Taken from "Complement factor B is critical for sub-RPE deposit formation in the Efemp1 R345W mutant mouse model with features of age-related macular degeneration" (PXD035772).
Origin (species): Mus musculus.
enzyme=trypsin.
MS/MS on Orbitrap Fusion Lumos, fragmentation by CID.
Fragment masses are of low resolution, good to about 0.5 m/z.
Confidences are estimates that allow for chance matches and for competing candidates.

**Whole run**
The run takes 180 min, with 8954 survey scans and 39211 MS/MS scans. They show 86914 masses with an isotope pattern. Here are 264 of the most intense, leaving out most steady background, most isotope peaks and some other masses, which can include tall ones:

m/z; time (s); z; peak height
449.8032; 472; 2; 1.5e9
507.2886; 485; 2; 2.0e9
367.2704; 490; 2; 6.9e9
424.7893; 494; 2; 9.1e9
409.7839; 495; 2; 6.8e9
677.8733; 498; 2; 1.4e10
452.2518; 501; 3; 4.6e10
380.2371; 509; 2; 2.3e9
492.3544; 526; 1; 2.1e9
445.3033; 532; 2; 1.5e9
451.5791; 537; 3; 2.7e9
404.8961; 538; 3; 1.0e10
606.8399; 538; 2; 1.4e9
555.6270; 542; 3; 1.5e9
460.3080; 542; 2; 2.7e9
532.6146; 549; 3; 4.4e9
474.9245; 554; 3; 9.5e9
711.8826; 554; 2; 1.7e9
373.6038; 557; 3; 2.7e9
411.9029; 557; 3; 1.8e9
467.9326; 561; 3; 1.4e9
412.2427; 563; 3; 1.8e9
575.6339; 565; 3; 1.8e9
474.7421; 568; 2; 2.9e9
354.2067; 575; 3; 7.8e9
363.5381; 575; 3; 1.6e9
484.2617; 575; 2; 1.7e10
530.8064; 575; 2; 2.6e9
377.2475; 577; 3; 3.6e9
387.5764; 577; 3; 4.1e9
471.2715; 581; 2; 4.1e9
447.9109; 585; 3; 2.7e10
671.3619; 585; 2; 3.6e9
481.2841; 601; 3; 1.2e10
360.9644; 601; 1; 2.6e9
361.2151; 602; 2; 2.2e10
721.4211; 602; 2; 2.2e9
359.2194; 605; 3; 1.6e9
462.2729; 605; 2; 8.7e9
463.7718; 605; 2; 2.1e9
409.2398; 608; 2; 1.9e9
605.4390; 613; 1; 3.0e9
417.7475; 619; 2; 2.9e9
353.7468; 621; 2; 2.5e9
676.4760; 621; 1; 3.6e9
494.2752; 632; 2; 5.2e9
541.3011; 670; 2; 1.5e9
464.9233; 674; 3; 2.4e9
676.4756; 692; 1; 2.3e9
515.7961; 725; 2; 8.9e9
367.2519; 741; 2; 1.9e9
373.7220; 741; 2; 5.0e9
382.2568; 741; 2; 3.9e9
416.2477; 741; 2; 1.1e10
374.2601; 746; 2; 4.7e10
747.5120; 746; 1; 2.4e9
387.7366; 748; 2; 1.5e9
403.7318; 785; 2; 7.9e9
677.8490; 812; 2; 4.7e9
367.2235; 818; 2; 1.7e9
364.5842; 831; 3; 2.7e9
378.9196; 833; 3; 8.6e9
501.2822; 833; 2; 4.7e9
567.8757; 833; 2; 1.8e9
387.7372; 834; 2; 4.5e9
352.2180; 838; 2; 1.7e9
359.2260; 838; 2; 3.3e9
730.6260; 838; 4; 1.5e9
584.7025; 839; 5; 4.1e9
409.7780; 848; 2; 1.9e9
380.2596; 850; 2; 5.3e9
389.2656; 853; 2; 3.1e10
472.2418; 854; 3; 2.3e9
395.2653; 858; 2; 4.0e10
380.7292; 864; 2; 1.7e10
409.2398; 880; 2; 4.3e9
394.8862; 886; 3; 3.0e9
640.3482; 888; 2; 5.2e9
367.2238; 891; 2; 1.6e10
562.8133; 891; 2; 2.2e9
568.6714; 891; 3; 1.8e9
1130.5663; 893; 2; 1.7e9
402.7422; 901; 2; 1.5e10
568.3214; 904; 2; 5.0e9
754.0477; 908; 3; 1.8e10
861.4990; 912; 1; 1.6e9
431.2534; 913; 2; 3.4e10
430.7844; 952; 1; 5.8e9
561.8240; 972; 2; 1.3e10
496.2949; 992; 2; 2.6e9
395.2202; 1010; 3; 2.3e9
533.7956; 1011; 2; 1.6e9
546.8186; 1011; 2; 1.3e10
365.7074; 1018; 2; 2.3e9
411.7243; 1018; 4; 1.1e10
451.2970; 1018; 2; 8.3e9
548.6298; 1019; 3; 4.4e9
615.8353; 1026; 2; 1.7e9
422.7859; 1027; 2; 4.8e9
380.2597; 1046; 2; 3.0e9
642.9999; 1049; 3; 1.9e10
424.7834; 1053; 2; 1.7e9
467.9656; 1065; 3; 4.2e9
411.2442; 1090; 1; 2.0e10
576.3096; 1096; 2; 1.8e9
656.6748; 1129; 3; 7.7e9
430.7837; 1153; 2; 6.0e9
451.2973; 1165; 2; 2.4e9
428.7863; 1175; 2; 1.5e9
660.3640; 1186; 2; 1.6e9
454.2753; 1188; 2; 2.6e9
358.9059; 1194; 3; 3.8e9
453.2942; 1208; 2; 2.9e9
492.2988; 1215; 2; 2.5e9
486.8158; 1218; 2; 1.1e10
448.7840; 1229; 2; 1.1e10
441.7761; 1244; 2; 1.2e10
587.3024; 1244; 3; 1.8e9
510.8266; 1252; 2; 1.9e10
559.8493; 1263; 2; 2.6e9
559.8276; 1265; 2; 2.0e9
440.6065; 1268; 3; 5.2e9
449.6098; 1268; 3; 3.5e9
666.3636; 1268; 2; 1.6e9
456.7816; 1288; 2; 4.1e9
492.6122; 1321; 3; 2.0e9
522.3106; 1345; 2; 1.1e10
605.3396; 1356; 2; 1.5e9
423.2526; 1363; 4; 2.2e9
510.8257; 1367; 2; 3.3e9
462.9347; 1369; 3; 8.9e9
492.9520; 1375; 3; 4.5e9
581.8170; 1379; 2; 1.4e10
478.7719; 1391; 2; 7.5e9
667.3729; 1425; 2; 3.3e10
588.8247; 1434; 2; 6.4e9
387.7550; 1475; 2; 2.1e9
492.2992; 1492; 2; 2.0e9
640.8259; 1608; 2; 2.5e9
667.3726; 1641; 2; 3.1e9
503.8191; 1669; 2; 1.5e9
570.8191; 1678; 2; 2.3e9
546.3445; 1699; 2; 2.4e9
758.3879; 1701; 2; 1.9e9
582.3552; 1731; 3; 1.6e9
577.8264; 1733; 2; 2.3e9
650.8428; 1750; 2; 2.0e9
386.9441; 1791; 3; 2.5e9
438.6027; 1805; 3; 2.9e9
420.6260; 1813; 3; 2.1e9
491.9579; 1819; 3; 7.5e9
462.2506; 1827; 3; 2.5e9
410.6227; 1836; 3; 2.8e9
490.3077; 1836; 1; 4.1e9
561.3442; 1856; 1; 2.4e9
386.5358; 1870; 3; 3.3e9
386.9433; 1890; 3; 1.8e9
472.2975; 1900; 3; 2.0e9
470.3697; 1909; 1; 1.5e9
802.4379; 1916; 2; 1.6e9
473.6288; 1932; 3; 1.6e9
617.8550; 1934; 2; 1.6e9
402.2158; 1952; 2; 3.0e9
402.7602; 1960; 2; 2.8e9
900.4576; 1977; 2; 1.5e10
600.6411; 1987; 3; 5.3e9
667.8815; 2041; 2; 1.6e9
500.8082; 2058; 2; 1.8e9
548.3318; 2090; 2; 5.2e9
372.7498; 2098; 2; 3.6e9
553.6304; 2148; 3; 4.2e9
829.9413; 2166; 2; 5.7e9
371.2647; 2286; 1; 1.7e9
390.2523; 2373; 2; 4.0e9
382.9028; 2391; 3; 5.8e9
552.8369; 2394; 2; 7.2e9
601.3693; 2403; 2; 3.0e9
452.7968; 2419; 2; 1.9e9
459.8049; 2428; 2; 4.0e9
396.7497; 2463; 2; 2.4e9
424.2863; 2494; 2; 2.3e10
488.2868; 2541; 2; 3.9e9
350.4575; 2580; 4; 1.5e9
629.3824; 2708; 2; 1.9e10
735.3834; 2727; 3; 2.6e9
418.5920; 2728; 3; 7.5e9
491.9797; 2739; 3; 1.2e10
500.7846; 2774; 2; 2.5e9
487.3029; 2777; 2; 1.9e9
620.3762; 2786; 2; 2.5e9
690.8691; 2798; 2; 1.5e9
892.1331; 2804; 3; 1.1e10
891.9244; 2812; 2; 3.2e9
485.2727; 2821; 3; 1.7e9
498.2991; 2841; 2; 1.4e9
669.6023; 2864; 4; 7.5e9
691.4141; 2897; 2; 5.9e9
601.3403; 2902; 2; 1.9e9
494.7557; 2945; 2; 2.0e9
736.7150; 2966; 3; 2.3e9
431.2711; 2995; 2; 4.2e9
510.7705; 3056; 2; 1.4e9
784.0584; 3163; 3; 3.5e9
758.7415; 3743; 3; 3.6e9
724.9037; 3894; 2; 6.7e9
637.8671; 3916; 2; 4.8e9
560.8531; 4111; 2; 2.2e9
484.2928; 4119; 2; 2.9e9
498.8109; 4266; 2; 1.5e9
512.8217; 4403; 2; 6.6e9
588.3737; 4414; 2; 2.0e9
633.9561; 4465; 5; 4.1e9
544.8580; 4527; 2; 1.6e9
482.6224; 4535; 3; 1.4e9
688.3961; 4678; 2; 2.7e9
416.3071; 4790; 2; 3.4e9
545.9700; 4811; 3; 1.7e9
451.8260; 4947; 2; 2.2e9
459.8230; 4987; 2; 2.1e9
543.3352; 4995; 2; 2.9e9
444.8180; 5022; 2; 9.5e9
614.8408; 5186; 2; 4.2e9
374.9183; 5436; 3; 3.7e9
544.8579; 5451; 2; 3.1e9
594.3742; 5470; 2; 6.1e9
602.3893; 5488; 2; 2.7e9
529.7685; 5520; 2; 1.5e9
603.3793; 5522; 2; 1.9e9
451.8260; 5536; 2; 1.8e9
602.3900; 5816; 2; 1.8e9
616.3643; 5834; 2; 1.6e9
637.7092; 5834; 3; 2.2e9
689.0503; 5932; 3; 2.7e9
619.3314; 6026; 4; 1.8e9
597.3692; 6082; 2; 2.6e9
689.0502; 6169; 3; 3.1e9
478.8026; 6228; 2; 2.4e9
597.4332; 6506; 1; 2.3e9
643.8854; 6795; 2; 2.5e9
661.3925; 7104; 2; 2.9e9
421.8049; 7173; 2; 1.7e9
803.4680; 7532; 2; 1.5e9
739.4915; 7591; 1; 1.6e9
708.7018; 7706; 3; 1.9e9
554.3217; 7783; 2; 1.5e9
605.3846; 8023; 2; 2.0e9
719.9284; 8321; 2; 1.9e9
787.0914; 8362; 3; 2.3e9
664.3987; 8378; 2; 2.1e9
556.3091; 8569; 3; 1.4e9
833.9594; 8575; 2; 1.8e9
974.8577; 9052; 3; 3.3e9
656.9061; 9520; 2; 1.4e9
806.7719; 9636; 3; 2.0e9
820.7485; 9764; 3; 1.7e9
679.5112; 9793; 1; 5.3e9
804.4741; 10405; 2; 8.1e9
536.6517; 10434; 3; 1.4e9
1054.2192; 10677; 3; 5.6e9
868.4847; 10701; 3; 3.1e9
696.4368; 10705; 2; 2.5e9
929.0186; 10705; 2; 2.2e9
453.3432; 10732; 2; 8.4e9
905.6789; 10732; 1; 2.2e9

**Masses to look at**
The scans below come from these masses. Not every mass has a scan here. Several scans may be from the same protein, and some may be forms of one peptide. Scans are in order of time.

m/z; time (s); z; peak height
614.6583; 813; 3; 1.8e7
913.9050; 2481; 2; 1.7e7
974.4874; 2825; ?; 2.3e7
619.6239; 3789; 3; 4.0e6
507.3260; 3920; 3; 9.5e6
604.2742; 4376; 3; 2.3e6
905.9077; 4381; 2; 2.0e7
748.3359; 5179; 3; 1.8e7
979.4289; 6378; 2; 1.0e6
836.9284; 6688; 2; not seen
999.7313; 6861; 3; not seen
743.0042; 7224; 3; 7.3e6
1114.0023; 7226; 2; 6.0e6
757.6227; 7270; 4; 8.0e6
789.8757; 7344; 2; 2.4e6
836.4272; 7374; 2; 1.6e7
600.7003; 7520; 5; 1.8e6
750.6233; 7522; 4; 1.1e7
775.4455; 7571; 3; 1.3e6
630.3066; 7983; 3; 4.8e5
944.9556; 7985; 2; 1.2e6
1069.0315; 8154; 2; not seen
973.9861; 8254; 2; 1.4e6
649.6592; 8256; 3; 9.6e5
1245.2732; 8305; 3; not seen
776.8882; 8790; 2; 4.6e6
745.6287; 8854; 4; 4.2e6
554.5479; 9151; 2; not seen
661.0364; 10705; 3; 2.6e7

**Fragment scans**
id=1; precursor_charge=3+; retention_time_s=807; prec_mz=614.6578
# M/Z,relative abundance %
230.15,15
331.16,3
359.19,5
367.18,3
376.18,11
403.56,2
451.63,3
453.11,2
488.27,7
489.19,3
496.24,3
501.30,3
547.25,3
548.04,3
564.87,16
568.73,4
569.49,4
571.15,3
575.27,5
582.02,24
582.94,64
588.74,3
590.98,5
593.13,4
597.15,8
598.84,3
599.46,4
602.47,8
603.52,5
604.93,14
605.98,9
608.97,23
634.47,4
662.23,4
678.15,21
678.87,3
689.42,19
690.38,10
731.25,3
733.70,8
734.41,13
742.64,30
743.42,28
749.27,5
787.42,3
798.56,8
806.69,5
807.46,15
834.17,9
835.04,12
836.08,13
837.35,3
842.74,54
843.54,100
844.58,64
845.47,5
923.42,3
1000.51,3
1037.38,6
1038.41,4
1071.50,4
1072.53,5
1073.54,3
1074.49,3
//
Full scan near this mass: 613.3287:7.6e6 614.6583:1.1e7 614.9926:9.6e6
Peptide call: (tmt)-EESSSSSNVSSRK(tmt) [99%]
From: Transcription elongation factor A protein 1 (Tcea1, P10711)
Labelled peaks: {"331.16": "a1", "376.18": "y1", "488.27": "b2", "489.19": "b2 isotope", "568.73": "b9++", "575.27": "b3", "582.02": "y9-H2O++", "590.98": "y9++", "608.97": "precursor-H2O+++", "662.23": "b4", "678.15": "y11++", "689.42": "y4-NH3", "690.38": "y4-NH3 isotope", "742.64": "y12++", "749.27": "b5", "923.42": "b7", "1037.38": "b8", "1038.41": "b8 isotope"}

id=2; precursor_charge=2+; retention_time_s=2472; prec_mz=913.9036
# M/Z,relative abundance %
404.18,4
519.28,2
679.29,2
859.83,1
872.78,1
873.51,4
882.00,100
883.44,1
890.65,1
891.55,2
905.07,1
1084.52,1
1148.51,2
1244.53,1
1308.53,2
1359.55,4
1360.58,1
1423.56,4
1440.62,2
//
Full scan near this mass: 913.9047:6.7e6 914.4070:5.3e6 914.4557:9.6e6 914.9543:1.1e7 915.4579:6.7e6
Peptide call: (tmt)-C(cam)EC(cam)PNGM(ox)TLDATGR [90%]
From: Fibrillin-1 (Fbn1, Q61554)
Labelled peaks: {"404.18": "y4", "679.29": "b3", "873.51": "b5-NH3", "1423.56": "b10"}

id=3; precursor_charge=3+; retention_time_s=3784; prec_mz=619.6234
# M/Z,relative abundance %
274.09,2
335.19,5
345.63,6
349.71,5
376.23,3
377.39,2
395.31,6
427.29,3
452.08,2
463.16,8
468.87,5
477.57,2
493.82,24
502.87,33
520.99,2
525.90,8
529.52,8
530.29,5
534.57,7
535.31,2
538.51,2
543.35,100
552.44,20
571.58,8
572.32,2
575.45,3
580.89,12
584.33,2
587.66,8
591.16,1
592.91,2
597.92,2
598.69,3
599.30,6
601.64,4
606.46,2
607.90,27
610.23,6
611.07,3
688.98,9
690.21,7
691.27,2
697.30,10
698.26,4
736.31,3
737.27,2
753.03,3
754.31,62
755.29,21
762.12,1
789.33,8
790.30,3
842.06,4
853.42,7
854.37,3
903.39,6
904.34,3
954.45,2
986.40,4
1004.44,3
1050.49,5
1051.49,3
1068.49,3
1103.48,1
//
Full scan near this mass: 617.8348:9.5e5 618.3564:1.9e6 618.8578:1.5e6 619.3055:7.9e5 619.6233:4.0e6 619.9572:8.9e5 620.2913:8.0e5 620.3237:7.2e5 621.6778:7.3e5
Peptide call: (tmt)-N(deam)GQC(cam)VNTVGSFQC(cam)R [90%]; alternatively (tmt)-NGQ(deam)C(cam)VNTVGSFQC(cam)R [5%]
From: Fibrillin-1 (Fbn1, Q61554)
Labelled peaks for the first candidate: {"335.19": "y2", "427.29": "y7++", "463.16": "y3", "493.82": "b7-H2O++", "502.87": "b7++", "543.35": "b8-H2O++", "552.44": "b8++", "580.89": "b9++", "610.23": "y4", "611.07": "y4 isotope", "688.98": "b11-H2O++", "697.30": "y5", "698.26": "y5 isotope", "736.31": "y6-H2O", "737.27": "y6-H2O isotope", "754.31": "y6", "755.29": "y6 isotope", "789.33": "b5", "790.30": "b5 isotope", "853.42": "y7", "854.37": "y7 isotope", "903.39": "b6", "904.34": "b6 isotope", "954.45": "y8", "986.40": "b7-H2O", "1004.44": "b7", "1050.49": "y9-H2O", "1051.49": "y9-H2O isotope", "1068.49": "y9", "1103.48": "b8"}

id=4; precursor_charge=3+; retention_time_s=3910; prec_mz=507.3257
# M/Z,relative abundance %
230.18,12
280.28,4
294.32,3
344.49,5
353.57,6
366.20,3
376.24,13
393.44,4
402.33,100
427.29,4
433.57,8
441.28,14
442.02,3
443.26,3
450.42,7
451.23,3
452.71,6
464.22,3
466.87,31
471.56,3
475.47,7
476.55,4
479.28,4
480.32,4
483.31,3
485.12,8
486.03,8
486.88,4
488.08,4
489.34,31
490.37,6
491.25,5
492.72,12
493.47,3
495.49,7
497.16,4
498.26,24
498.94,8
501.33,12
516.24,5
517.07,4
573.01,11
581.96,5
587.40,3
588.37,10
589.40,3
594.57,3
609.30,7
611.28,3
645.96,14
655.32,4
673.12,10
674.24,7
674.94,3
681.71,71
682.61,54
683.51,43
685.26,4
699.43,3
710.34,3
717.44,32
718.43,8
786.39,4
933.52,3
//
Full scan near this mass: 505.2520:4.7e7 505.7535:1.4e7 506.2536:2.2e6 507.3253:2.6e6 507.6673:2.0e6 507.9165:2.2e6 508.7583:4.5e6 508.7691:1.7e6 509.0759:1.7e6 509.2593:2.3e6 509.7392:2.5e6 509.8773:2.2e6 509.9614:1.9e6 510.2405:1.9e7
Peptide call: (tmt)-K(tmt)TDEVLK(tmt) [99%]
From: Interphotoreceptor matrix proteoglycan 2 (Impg2, Q80XH2)
Labelled peaks: {"376.24": "y1", "402.33": "b3++", "466.87": "b4++", "489.34": "y2", "490.37": "y2 isotope", "501.33": "precursor-H2O+++", "573.01": "b6++", "587.40": "b1", "588.37": "y3", "589.40": "y3 isotope", "717.44": "y4", "718.43": "y4 isotope", "933.52": "y6"}

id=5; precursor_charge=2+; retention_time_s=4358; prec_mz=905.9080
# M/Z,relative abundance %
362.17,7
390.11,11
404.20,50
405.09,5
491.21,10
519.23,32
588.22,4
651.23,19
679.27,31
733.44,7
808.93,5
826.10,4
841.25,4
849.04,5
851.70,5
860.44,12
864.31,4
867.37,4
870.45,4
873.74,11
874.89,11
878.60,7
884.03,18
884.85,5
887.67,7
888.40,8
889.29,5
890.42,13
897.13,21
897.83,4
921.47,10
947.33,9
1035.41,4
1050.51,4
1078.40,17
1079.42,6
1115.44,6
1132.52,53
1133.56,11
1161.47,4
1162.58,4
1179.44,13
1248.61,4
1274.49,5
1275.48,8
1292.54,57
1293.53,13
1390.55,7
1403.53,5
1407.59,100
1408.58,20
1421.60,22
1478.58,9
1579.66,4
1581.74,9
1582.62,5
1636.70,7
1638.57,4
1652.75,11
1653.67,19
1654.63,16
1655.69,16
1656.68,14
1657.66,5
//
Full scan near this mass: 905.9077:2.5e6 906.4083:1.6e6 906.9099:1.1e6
Relative to scan 2, this peptide measures about 15.99 Da lighter. Shared peaks include that scan's b3 and y4. Shifted by that mass: scan 2's b10 to 1407.59.
Peptide call: (tmt)-C(cam)EC(cam)PNGMTLDATGR [99%]
From: Fibrillin-1 (Fbn1, Q61554)
Labelled peaks: {"362.17": "a1", "390.11": "b1", "404.20": "y4", "405.09": "y4 isotope", "491.21": "a2", "519.23": "y5 or b2", "651.23": "a3", "679.27": "b3", "733.44": "y7", "864.31": "y8", "890.42": "b5", "897.13": "precursor-H2O++", "921.47": "y9", "947.33": "b6", "1035.41": "y10", "1050.51": "a7", "1078.40": "b7", "1079.42": "b7 isotope", "1115.44": "y11-NH3", "1132.52": "y11", "1133.56": "y11 isotope", "1161.47": "b8-H2O", "1179.44": "b8", "1275.48": "b9-NH3 or y12-NH3", "1292.54": "y12", "1293.53": "y12 isotope", "1390.55": "b10-NH3", "1403.53": "y13-H2O", "1407.59": "b10", "1408.58": "b10 isotope", "1421.60": "y13", "1478.58": "b11", "1579.66": "b12", "1636.70": "b13"}

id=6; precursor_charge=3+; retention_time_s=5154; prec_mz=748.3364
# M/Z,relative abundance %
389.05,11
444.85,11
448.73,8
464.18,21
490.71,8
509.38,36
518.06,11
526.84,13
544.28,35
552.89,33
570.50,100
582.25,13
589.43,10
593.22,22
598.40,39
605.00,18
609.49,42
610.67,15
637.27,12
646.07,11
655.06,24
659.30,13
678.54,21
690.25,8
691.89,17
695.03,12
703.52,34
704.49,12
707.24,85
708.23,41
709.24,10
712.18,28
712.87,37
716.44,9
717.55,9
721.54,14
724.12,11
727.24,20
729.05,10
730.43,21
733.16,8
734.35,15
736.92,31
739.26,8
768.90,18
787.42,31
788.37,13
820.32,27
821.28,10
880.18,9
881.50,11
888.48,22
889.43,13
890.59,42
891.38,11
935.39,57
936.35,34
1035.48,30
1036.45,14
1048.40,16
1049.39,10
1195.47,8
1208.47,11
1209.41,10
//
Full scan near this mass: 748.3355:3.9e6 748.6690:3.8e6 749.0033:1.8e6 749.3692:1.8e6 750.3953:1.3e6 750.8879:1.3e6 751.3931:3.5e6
Peptide call: (tmt)-TNVDQTM(ox)C(cam)LDINEC(cam)ER [99%]
From: Fibrillin-1 (Fbn1, Q61554)
Labelled peaks: {"464.18": "y3", "544.28": "b3", "589.43": "b8-H2O++", "593.22": "y4", "598.40": "b8++", "605.00": "y9++", "655.06": "b9++", "659.30": "b4", "678.54": "y10++", "690.25": "y5-NH3", "703.52": "b10-H2O++", "707.24": "y5", "708.23": "y5 isotope", "729.05": "y11++", "768.90": "b11++", "787.42": "b5", "788.37": "b5 isotope", "820.32": "y6", "821.28": "y6 isotope", "881.50": "b13-H2O++", "888.48": "b6", "889.43": "b6 isotope", "890.59": "b13++", "935.39": "y7", "936.35": "y7 isotope", "1035.48": "b7", "1036.45": "b7 isotope", "1048.40": "y8", "1049.39": "y8 isotope", "1195.47": "b8", "1208.47": "y9", "1209.41": "y9 isotope"}

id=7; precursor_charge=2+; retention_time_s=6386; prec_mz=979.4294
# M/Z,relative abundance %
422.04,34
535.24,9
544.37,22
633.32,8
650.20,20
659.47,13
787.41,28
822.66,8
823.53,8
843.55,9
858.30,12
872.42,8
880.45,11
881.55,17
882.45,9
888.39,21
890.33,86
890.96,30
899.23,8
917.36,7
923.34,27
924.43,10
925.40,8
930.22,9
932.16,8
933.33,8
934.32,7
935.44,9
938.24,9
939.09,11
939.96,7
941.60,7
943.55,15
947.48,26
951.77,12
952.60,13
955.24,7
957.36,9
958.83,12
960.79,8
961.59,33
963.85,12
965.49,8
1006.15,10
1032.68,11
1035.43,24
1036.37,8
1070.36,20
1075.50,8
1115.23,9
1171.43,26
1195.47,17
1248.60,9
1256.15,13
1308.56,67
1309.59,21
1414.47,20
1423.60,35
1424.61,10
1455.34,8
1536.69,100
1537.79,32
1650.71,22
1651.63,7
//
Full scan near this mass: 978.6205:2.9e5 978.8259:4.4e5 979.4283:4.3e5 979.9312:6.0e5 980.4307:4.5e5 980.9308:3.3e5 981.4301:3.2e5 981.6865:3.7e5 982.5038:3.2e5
Compared with scan 6, the neutral mass is about 285.14 Da lighter. The peaks in common include scan 6's b3, b5, b6, b7 and b8. Moved by the same mass: scan 6's y5 to 422.04 (y3 here), y6 to 535.24 (y4 here), y7 to 650.20 (y5 here), y9 to 923.34 (y7 here).
Peptide call: (tmt)-TNVDQTM(ox)C(cam)LDINEC(cam) [99%]
From: Fibrillin-1 (Fbn1, Q61554)
Labelled peaks: {"422.04": "y3", "535.24": "y4", "544.37": "b3", "650.20": "y5", "787.41": "b5", "888.39": "b6", "923.34": "y7", "924.43": "y7 isotope", "1035.43": "b7", "1036.37": "b7 isotope", "1070.36": "y8", "1171.43": "y9", "1195.47": "b8", "1308.56": "b9", "1309.59": "b9 isotope", "1414.47": "y11", "1423.60": "b10", "1424.61": "b10 isotope", "1536.69": "b11", "1537.79": "b11 isotope", "1650.71": "b12", "1651.63": "b12 isotope"}

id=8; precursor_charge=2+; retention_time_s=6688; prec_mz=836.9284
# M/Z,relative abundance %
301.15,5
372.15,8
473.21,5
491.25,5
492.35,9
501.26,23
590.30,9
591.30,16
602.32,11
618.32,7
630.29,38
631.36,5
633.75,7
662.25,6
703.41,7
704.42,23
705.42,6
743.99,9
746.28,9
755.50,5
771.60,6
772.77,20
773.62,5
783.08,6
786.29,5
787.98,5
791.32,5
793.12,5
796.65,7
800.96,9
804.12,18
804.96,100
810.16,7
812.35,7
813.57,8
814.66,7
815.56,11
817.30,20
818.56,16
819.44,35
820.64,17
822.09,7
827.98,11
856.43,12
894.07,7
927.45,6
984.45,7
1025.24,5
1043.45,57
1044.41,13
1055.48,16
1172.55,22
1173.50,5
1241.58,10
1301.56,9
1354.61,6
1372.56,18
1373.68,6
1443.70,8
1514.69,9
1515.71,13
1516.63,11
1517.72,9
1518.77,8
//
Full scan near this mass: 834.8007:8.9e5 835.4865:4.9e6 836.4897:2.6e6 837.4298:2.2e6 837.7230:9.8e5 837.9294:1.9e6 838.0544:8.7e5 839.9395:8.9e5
Peptide call: (tmt)-AAEEPEAGAWLGSR [99%]
From: Vesicle transport protein SFT2C (Sft2d3, Q9CSV6)
Labelled peaks: {"372.15": "b2", "473.21": "a3", "501.26": "b3", "602.32": "a4", "618.32": "y5", "630.29": "b4", "631.36": "b4 isotope", "746.28": "y7", "817.30": "y8", "827.98": "precursor-H2O++", "856.43": "b6", "927.45": "b7", "984.45": "b8", "1043.45": "y10", "1044.41": "y10 isotope", "1055.48": "b9", "1172.55": "y11", "1173.50": "y11 isotope", "1241.58": "b10", "1301.56": "y12", "1372.56": "y13", "1373.68": "y13 isotope"}

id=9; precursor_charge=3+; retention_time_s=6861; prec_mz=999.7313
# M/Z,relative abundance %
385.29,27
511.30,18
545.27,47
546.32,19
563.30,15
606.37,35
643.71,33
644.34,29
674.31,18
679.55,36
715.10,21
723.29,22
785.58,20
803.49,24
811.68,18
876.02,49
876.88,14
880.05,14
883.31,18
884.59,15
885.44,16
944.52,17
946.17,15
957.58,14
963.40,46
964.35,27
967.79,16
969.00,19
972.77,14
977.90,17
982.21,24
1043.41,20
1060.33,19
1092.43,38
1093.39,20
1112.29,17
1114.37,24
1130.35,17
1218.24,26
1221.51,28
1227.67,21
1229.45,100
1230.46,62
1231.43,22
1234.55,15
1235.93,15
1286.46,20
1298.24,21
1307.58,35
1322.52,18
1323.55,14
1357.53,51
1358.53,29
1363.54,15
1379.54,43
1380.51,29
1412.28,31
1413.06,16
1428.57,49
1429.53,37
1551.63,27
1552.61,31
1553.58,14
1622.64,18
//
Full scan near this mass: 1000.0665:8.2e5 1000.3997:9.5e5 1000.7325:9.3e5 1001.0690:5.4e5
Peptide call: (tmt)-M(ox)DAC(cam)C(cam)C(cam)SVGAAW(kyn)GTEEC(cam)EEC(cam)PLR [90%]
From: Fibrillin-1 (Fbn1, Q61554)
Labelled peaks: {"385.29": "y3", "545.27": "y4", "546.32": "y4 isotope", "563.30": "b3", "643.71": "b9++", "674.31": "y5", "715.10": "b11++", "723.29": "b4", "785.58": "y12++", "803.49": "y6", "876.02": "y15-H2O++", "880.05": "b14-H2O++", "883.31": "b5", "944.52": "b15-H2O++", "963.40": "y7", "964.35": "y7 isotope", "969.00": "y17-H2O++", "977.90": "y17++", "1043.41": "b6", "1092.43": "y8", "1093.39": "y8 isotope", "1112.29": "b7-H2O", "1130.35": "b7", "1218.24": "y20++ or b19-H2O++", "1221.51": "y9", "1229.45": "b8", "1230.46": "b8 isotope", "1286.46": "b9", "1322.52": "y10", "1323.55": "y10 isotope", "1357.53": "b10", "1358.53": "b10 isotope", "1379.54": "y11", "1380.51": "y11 isotope", "1412.28": "b22++", "1428.57": "b11", "1429.53": "b11 isotope", "1551.63": "y12-H2O", "1622.64": "y13-H2O"}

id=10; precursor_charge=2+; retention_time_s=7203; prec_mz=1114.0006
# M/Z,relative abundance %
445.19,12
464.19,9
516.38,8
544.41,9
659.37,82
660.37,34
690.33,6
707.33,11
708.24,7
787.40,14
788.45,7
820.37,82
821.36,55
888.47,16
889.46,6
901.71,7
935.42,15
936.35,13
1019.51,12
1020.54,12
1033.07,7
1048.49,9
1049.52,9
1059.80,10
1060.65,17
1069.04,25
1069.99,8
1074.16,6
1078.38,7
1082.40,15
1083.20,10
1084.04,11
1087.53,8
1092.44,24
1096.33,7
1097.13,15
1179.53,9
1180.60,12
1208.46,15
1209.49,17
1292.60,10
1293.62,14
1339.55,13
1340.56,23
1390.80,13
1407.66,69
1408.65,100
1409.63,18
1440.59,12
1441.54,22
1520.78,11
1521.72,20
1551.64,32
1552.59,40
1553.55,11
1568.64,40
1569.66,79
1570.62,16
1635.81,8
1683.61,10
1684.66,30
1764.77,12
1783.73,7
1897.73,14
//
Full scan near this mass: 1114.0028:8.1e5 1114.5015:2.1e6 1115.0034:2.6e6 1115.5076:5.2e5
Against scan 6, this peptide measures about 16.00 Da lighter. Recurring here: scan 6's b5, b6, y3, y5, y6, y7, y8 and y9. Moved by the same mass: scan 6's b7 to 1019.51, b8 to 1179.53.
Peptide call: (tmt)-TNVDQTMC(cam)LDINEC(cam)ER [99%]
From: Fibrillin-1 (Fbn1, Q61554)
Labelled peaks: {"445.19": "b2", "464.19": "y3", "516.38": "a3", "544.41": "b3", "659.37": "b4", "660.37": "b4 isotope", "690.33": "y5-NH3", "707.33": "y5", "708.24": "y5 isotope", "787.40": "b5", "788.45": "b5 isotope", "820.37": "y6", "821.36": "y6 isotope", "888.47": "b6", "889.46": "b6 isotope", "935.42": "y7", "1019.51": "b7", "1048.49": "y8", "1179.53": "b8", "1208.46": "y9", "1292.60": "b9", "1339.55": "y10", "1407.66": "b10", "1440.59": "y11", "1520.78": "b11", "1551.64": "y12-NH3", "1568.64": "y12", "1683.61": "y13", "1764.77": "y14-H2O"}

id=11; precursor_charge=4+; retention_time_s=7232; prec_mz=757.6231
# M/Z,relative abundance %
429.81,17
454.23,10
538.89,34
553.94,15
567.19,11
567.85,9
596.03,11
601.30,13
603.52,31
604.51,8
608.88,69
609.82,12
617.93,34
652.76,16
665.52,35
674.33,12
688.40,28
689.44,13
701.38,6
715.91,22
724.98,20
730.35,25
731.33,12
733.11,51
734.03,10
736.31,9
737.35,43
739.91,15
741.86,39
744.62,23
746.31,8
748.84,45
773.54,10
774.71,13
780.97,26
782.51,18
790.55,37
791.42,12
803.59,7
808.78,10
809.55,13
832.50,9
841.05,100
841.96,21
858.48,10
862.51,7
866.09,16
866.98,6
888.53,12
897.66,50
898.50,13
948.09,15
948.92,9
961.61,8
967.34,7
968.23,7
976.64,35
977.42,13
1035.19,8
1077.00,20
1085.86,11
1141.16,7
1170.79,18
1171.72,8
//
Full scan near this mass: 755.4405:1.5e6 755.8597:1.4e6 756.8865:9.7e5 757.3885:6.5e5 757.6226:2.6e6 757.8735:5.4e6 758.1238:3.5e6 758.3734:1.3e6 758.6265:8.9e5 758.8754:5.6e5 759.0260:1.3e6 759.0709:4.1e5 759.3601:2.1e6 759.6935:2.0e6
Peptide call: (tmt)-SHFEQW(diox)GTLTDC(cam)VVM(ox)RDPNTK(tmt) [90%]
From: Heterogeneous nuclear ribonucleoprotein A1 (Hnrnpa1, P49312)
Labelled peaks: {"429.81": "b5++", "454.23": "b2", "538.89": "b6++", "553.94": "y7++", "567.19": "b7++", "601.30": "b3", "603.52": "y8++", "617.93": "b8++", "674.33": "b9++", "688.40": "y4", "689.44": "y4 isotope", "715.91": "b10-H2O++", "724.98": "b10++", "730.35": "b4", "731.33": "b4 isotope", "733.11": "y10++", "773.54": "b11-H2O++", "782.51": "b11++", "790.55": "y11++", "803.59": "y5", "841.05": "y12++", "858.48": "b5", "862.51": "b12++", "897.66": "y13++", "948.09": "y14++", "961.61": "b14++", "976.64": "y15++", "1035.19": "b15++", "1085.86": "y16++", "1170.79": "b17++"}

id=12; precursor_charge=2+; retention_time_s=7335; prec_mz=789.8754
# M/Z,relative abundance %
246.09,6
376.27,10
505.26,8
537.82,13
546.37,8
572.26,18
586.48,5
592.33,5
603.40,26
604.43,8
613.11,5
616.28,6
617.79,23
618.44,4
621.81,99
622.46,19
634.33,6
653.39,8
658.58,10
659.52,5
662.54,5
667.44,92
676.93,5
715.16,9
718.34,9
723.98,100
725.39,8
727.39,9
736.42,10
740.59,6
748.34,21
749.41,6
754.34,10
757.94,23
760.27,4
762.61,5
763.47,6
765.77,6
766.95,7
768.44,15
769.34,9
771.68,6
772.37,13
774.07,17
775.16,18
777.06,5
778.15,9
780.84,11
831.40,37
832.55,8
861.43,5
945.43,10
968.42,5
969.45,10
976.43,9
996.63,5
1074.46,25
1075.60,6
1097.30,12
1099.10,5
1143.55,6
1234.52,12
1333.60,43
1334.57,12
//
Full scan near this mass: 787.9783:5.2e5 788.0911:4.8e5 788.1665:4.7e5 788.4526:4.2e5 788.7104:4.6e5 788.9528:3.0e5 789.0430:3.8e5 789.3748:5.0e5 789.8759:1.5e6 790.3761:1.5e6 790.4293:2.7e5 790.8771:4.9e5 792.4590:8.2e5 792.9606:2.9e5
Peptide call: (tmt)-NC(cam)VDINEC(cam)VLN [99%]
From: Fibrillin-1 (Fbn1, Q61554)
Labelled peaks: {"246.09": "y2", "505.26": "y4", "603.40": "b3", "604.43": "b3 isotope", "616.28": "y5-H2O", "634.33": "y5", "718.34": "b4", "748.34": "y6", "749.41": "y6 isotope", "780.84": "precursor-H2O++", "831.40": "b5", "832.55": "b5 isotope", "861.43": "y7", "945.43": "b6", "976.43": "y8", "1074.46": "b7", "1234.52": "b8", "1333.60": "b9", "1334.57": "b9 isotope"}

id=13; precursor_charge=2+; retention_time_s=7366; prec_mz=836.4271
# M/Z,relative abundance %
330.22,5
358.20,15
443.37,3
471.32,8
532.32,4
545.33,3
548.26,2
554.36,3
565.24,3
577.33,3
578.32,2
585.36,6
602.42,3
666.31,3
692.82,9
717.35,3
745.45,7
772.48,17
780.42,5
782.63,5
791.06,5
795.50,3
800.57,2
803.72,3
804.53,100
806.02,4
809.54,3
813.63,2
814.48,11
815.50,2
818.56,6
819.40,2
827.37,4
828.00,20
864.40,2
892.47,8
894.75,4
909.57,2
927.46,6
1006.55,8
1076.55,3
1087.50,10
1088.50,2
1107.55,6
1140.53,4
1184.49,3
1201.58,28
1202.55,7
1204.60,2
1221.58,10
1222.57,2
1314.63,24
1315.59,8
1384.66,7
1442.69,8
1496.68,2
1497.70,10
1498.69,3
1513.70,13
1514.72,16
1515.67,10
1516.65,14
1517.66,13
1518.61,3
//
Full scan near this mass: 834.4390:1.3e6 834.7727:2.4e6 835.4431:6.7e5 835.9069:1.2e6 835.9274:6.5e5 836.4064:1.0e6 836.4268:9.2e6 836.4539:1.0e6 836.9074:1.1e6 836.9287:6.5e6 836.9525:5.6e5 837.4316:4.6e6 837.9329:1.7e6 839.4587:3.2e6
Peptide call: (tmt)-QINC(cam)FNTNYLR [99%]
From: Extracellular matrix protein 1 (Ecm1, Q61508)
Labelled peaks: {"330.22": "a1", "358.20": "b1", "443.37": "a2", "471.32": "b2", "548.26": "y4-NH3", "565.24": "y4", "585.36": "b3", "666.31": "y5", "717.35": "a4", "745.45": "b4", "780.42": "y6", "892.47": "b5", "927.46": "y7", "1006.55": "b6", "1087.50": "y8", "1088.50": "y8 isotope", "1107.55": "b7", "1184.49": "y9-NH3", "1201.58": "y9", "1202.55": "y9 isotope", "1204.60": "b8-NH3", "1221.58": "b8", "1222.57": "b8 isotope", "1314.63": "y10", "1315.59": "y10 isotope", "1384.66": "b9", "1497.70": "b10", "1498.69": "b10 isotope"}

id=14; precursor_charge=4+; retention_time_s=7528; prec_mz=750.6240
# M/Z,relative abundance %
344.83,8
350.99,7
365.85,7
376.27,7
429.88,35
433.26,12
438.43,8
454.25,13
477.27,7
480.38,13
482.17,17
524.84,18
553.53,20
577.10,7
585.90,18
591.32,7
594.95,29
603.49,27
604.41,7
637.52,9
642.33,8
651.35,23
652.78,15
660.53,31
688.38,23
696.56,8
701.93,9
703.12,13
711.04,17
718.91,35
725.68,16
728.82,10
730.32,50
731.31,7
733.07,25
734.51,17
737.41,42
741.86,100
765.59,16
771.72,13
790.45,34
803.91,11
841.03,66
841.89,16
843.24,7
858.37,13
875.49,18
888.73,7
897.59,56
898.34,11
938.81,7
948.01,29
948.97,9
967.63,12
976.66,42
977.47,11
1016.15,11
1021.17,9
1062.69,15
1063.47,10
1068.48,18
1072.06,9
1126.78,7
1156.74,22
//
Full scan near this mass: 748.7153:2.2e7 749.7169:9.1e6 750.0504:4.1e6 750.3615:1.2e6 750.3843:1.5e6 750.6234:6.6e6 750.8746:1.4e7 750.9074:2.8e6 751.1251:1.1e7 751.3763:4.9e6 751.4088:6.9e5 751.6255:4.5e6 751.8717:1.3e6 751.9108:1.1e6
Relative to scan 11, the neutral mass is about 28.00 Da lighter. The peaks in common include scan 11's b5, b5++, y4, y10++, y11++, y12++, y13++ and y15++. Shifted by that mass, divided by the ion's charge: that scan's b6++ to 524.84, b7++ to 553.53, b9++ to 660.53, b10++ to 711.04, b15++ to 1021.17.
Peptide call: (tmt)-SHFEQW(kyn)GTLTDC(cam)VVM(ox)RDPNTK(tmt) [90%]
From: Heterogeneous nuclear ribonucleoprotein A1 (Hnrnpa1, P49312)
Labelled peaks: {"344.83": "y4++", "365.85": "b4++", "376.27": "y1", "429.88": "b5++", "454.25": "b2", "477.27": "y2", "480.38": "y6++", "524.84": "b6++", "553.53": "b7++", "591.32": "y3", "660.53": "b9++", "688.38": "y4", "701.93": "b10-H2O++", "711.04": "b10++", "730.32": "b4", "731.31": "b4 isotope", "733.07": "y10++", "790.45": "y11++", "841.03": "y12++", "858.37": "b5", "897.59": "y13++", "976.66": "y15++", "1021.17": "b15++", "1126.78": "y17-H2O++", "1156.74": "b17++"}

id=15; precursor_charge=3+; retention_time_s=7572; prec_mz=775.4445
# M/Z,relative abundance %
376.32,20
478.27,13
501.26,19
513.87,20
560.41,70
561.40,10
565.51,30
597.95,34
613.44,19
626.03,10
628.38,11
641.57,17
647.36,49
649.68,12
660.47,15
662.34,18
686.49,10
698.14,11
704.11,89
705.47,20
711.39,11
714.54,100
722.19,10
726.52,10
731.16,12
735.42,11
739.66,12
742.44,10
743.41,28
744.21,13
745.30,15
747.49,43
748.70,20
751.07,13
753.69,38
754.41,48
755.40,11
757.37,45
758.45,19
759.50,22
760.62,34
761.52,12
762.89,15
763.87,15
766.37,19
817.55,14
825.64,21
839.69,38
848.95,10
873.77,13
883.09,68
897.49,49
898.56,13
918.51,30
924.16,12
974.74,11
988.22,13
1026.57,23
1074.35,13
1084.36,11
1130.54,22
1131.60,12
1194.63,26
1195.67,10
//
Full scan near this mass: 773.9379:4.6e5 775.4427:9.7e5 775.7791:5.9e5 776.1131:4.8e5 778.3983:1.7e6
Peptide call: (tmt)-RELPTLSPAPDTGLSPSK(tmt) [99%]
From: Phosphatidylinositol 4-kinase beta (Pi4kb, Q8BKC8)
Labelled peaks: {"376.32": "y1", "513.87": "b7++", "560.41": "y3", "561.40": "y3 isotope", "597.95": "b9++", "628.38": "b3", "647.36": "y4", "704.11": "b11++", "742.44": "y5-H2O", "743.41": "y5-NH3", "744.21": "y5-NH3 isotope", "754.41": "b12++", "760.62": "y5", "761.52": "y5 isotope", "817.55": "y6", "839.69": "b14++", "848.95": "y15++", "883.09": "b15++", "918.51": "y7", "1026.57": "b7", "1130.54": "y9", "1131.60": "y9 isotope", "1194.63": "b9", "1195.67": "b9 isotope"}

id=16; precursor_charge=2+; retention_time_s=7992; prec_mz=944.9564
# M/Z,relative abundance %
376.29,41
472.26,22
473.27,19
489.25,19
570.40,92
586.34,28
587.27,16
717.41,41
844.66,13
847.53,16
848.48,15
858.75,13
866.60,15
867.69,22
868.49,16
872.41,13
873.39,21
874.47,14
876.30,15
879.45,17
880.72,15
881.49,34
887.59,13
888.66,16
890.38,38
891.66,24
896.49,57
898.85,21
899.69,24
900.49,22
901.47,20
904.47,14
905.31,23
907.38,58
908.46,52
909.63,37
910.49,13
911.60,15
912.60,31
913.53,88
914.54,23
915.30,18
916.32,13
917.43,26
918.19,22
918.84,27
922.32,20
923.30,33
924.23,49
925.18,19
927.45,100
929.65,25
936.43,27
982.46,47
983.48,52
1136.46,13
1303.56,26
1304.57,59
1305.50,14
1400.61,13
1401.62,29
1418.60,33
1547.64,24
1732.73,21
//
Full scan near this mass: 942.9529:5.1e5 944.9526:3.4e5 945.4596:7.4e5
Peptide call: (tmt)-IENPALDC(cam)EEGWAR [90%]
From: Interferon-induced protein with tetratricopeptide repeats 2 (Ifit2, Q64112)
Labelled peaks: {"472.26": "b2", "489.25": "y4", "586.34": "b3", "867.69": "b6", "907.38": "y7", "982.46": "b7", "1303.56": "y11", "1400.61": "b10"}

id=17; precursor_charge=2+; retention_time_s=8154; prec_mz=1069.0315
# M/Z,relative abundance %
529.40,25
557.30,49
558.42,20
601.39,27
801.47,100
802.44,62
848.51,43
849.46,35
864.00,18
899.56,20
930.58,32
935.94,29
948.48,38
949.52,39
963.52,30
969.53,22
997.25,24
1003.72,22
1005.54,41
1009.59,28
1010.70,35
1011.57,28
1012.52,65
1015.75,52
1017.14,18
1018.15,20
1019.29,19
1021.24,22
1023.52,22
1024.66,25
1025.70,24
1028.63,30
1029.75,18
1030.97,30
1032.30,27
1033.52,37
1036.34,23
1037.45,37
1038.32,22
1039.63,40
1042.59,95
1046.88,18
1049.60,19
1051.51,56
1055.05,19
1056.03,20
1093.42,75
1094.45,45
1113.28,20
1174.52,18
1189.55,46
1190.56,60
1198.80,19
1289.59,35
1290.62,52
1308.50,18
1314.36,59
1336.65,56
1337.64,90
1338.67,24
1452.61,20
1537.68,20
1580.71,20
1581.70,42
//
Peptide call: (tmt)-LVDEDFPEDC(cam)SPQK(tmt) [90%]
From: RAB7A-interacting MON1-CCZ1 complex subunit 1 (Rimoc1, Q8BR90)
Labelled peaks: {"529.40": "a3", "557.30": "b3", "558.42": "b3 isotope", "601.39": "y3", "801.47": "b5", "802.44": "b5 isotope", "848.51": "y5 or y12++", "948.48": "b6", "963.52": "y6", "1174.52": "b8", "1189.55": "y8", "1289.59": "b9", "1336.65": "y9", "1580.71": "y11"}

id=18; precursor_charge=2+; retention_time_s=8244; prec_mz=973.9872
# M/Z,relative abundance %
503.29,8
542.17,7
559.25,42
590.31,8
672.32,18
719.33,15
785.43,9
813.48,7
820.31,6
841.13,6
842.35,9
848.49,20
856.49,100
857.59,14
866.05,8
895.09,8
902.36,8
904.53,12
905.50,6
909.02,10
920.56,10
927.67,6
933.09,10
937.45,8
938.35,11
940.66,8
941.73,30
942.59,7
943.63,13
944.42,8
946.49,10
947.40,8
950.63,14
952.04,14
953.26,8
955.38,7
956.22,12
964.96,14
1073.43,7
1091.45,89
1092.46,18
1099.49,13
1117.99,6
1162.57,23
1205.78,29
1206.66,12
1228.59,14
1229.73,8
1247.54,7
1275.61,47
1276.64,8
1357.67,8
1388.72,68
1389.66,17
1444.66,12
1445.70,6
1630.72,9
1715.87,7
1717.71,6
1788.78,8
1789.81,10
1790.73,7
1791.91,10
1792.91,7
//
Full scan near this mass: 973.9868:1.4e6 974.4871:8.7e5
Peptide call: (tmt)-SWSEEQDALLPTEGR [99%]
From: Interphotoreceptor matrix proteoglycan 2 (Impg2, Q80XH2)
Labelled peaks: {"503.29": "b2", "542.17": "y5-NH3", "559.25": "y5", "590.31": "b3", "672.32": "y6", "719.33": "b4", "785.43": "y7", "820.31": "a5", "848.49": "b5", "856.49": "y8", "857.59": "y8 isotope", "964.96": "precursor-H2O++", "1073.43": "b7-H2O", "1091.45": "b7", "1092.46": "b7 isotope", "1099.49": "y10", "1162.57": "b8", "1228.59": "y11", "1229.73": "y11 isotope", "1247.54": "a9", "1275.61": "b9", "1276.64": "b9 isotope", "1357.67": "y12", "1388.72": "b10", "1389.66": "b10 isotope", "1444.66": "y13", "1445.70": "y13 isotope", "1630.72": "y14", "1715.87": "b13"}

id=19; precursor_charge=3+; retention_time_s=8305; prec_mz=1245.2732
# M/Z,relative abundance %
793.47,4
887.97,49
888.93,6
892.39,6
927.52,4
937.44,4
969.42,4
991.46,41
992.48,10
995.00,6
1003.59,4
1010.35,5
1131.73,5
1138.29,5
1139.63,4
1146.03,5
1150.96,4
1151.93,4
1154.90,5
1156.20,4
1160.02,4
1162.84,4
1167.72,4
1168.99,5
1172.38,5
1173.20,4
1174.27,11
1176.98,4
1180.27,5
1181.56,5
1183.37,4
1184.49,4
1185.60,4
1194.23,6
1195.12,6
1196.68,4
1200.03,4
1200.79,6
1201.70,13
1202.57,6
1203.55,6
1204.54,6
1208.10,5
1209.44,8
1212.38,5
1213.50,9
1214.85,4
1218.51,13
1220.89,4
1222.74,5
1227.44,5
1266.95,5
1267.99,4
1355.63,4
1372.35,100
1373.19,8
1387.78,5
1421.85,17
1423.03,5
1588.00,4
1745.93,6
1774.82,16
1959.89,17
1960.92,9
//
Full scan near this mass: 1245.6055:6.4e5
Peptide call: (tmt)-SSM(ox)QNVVPIGEGDSVDVPQDSESQLQEQEK(tmt) [90%]
From: Pleckstrin homology domain-containing family A member 6 (Plekha6, Q7TQG1)
Labelled peaks: {"793.47": "b5", "887.97": "y13++", "892.39": "b6", "937.44": "y14++", "991.46": "b7", "992.48": "b7 isotope", "995.00": "y15++", "1003.59": "y6", "1131.73": "y7", "1174.27": "y19++", "1194.23": "b21++", "1201.70": "b9", "1202.57": "b9 isotope", "1218.51": "y8", "1266.95": "y21++", "1372.35": "y23++", "1387.78": "b11", "1421.85": "y24++", "1745.93": "b15", "1774.82": "y13", "1959.89": "b17", "1960.92": "b17 isotope"}

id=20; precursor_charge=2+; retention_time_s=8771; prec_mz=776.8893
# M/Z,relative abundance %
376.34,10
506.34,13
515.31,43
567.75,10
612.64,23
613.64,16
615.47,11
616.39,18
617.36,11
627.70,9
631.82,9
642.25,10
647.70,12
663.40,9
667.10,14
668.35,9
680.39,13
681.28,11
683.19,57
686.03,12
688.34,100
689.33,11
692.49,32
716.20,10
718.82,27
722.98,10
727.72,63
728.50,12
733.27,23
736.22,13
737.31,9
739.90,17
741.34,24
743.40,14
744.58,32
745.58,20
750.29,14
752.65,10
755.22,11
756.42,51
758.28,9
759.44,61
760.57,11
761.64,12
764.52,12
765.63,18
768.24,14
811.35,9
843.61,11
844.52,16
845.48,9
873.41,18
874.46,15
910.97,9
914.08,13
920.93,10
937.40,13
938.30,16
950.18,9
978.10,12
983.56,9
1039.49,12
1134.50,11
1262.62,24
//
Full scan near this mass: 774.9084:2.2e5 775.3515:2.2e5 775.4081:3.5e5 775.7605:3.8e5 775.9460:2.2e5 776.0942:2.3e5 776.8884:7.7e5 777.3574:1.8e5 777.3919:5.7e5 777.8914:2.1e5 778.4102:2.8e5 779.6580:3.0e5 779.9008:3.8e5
Peptide call: unidentified

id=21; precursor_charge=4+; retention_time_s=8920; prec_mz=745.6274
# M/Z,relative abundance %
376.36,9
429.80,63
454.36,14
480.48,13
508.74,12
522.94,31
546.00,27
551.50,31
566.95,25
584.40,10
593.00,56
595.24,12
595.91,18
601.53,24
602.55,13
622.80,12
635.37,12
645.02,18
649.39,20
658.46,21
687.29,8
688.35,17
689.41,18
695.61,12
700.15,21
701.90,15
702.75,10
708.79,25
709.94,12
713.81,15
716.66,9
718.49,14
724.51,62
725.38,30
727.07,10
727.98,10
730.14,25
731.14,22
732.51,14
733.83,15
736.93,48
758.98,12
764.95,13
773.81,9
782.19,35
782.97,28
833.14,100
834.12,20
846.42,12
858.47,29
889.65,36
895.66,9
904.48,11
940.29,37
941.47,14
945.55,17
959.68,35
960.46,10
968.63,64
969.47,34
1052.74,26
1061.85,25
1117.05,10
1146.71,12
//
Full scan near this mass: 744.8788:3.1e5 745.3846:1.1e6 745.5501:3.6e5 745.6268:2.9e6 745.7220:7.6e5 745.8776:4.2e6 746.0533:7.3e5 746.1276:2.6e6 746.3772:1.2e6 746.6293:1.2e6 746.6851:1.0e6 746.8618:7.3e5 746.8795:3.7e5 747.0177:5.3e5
Against scan 14, this peptide measures about 19.99 Da lighter. The peaks in common include that scan's b2, b5, b5++, y1, y4 and y6++. Shifted by that mass, divided by the ion's charge: that scan's b17++ to 1146.71.
Peptide call: (tmt)-SHFEQWGTLTDC(cam)VVMRDPNTK(tmt) [99%]
From: Heterogeneous nuclear ribonucleoprotein A1 (Hnrnpa1, P49312)
Labelled peaks: {"376.36": "y1", "429.80": "b5++", "454.36": "b2", "480.48": "y6++", "522.94": "b6++", "546.00": "y7++", "551.50": "b7++", "601.53": "b3", "602.55": "b3 isotope", "658.46": "b9++", "688.35": "y4", "782.19": "y11++", "833.14": "y12++", "846.42": "b12++", "858.47": "b5", "889.65": "y13++", "940.29": "y14++", "945.55": "b14++", "959.68": "y6", "968.63": "y15++", "1061.85": "y16++", "1146.71": "b17++"}

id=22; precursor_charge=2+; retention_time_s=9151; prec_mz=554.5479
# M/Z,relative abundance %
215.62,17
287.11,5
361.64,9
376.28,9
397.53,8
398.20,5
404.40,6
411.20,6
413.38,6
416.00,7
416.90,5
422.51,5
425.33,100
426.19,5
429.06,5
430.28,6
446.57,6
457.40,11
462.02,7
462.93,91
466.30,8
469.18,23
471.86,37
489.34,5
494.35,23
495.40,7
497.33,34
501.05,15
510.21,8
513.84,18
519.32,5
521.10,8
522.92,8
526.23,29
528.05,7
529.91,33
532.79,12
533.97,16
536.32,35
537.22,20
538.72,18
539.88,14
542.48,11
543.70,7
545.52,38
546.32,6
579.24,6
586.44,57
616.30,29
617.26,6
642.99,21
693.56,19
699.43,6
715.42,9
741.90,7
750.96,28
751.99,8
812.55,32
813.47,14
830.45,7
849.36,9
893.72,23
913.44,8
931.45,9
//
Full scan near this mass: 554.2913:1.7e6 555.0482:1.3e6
Peptide call: no confident match

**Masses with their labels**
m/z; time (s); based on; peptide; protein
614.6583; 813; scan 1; (tmt)-EESSSSSNVSSRK(tmt); Tcea1
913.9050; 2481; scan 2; (tmt)-C(cam)EC(cam)PNGM(ox)TLDATGR; Fbn1
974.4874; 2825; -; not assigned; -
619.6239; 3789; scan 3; (tmt)-N(deam)GQC(cam)VNTVGSFQC(cam)R (site uncertain); Fbn1
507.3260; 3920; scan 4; (tmt)-K(tmt)TDEVLK(tmt); Impg2
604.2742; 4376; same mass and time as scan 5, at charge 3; (tmt)-C(cam)EC(cam)PNGMTLDATGR; Fbn1
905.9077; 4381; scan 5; (tmt)-C(cam)EC(cam)PNGMTLDATGR; Fbn1
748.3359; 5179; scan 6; (tmt)-TNVDQTM(ox)C(cam)LDINEC(cam)ER; Fbn1
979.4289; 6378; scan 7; (tmt)-TNVDQTM(ox)C(cam)LDINEC(cam); Fbn1
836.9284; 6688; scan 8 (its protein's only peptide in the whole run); (tmt)-AAEEPEAGAWLGSR; Sft2d3 (rests on one peptide)
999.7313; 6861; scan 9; (tmt)-M(ox)DAC(cam)C(cam)C(cam)SVGAAW(kyn)GTEEC(cam)EEC(cam)PLR; Fbn1
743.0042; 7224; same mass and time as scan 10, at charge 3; (tmt)-TNVDQTMC(cam)LDINEC(cam)ER; Fbn1
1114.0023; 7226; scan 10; (tmt)-TNVDQTMC(cam)LDINEC(cam)ER; Fbn1
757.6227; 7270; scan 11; (tmt)-SHFEQW(diox)GTLTDC(cam)VVM(ox)RDPNTK(tmt); Hnrnpa1
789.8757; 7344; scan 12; (tmt)-NC(cam)VDINEC(cam)VLN; Fbn1
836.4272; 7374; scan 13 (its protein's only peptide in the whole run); (tmt)-QINC(cam)FNTNYLR; Ecm1 (rests on one peptide)
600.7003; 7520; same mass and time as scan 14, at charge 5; (tmt)-SHFEQW(kyn)GTLTDC(cam)VVM(ox)RDPNTK(tmt); Hnrnpa1
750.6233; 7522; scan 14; (tmt)-SHFEQW(kyn)GTLTDC(cam)VVM(ox)RDPNTK(tmt); Hnrnpa1
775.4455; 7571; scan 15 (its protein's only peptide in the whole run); (tmt)-RELPTLSPAPDTGLSPSK(tmt); Pi4kb (rests on one peptide)
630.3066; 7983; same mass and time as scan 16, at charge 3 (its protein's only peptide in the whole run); (tmt)-IENPALDC(cam)EEGWAR; Ifit2 (rests on one peptide)
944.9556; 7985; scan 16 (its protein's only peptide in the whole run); (tmt)-IENPALDC(cam)EEGWAR; Ifit2 (rests on one peptide)
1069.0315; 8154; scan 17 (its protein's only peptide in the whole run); (tmt)-LVDEDFPEDC(cam)SPQK(tmt); Rimoc1 (rests on one peptide)
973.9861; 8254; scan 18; (tmt)-SWSEEQDALLPTEGR; Impg2
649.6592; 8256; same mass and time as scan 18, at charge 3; (tmt)-SWSEEQDALLPTEGR; Impg2
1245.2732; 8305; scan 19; (tmt)-SSM(ox)QNVVPIGEGDSVDVPQDSESQLQEQEK(tmt); Plekha6
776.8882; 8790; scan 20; not assigned; -
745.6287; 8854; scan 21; (tmt)-SHFEQWGTLTDC(cam)VVMRDPNTK(tmt); Hnrnpa1
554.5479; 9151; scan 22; not assigned; -
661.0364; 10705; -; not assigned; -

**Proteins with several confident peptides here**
- Scans 2, 3, 5, 6, 7, 9, 10 and 12: 6 peptides of Fibrillin-1 (Fbn1, Q61554). These scans cover residues 764-774, 937-950, 979-1001, 1884-1899 and 1946-1959 of its 2873 residues.
- Scans 4 and 18: 2 peptides of Interphotoreceptor matrix proteoglycan 2 (Impg2, Q80XH2). These scans cover residues 638-652 and 741-747 of its 1243 residues.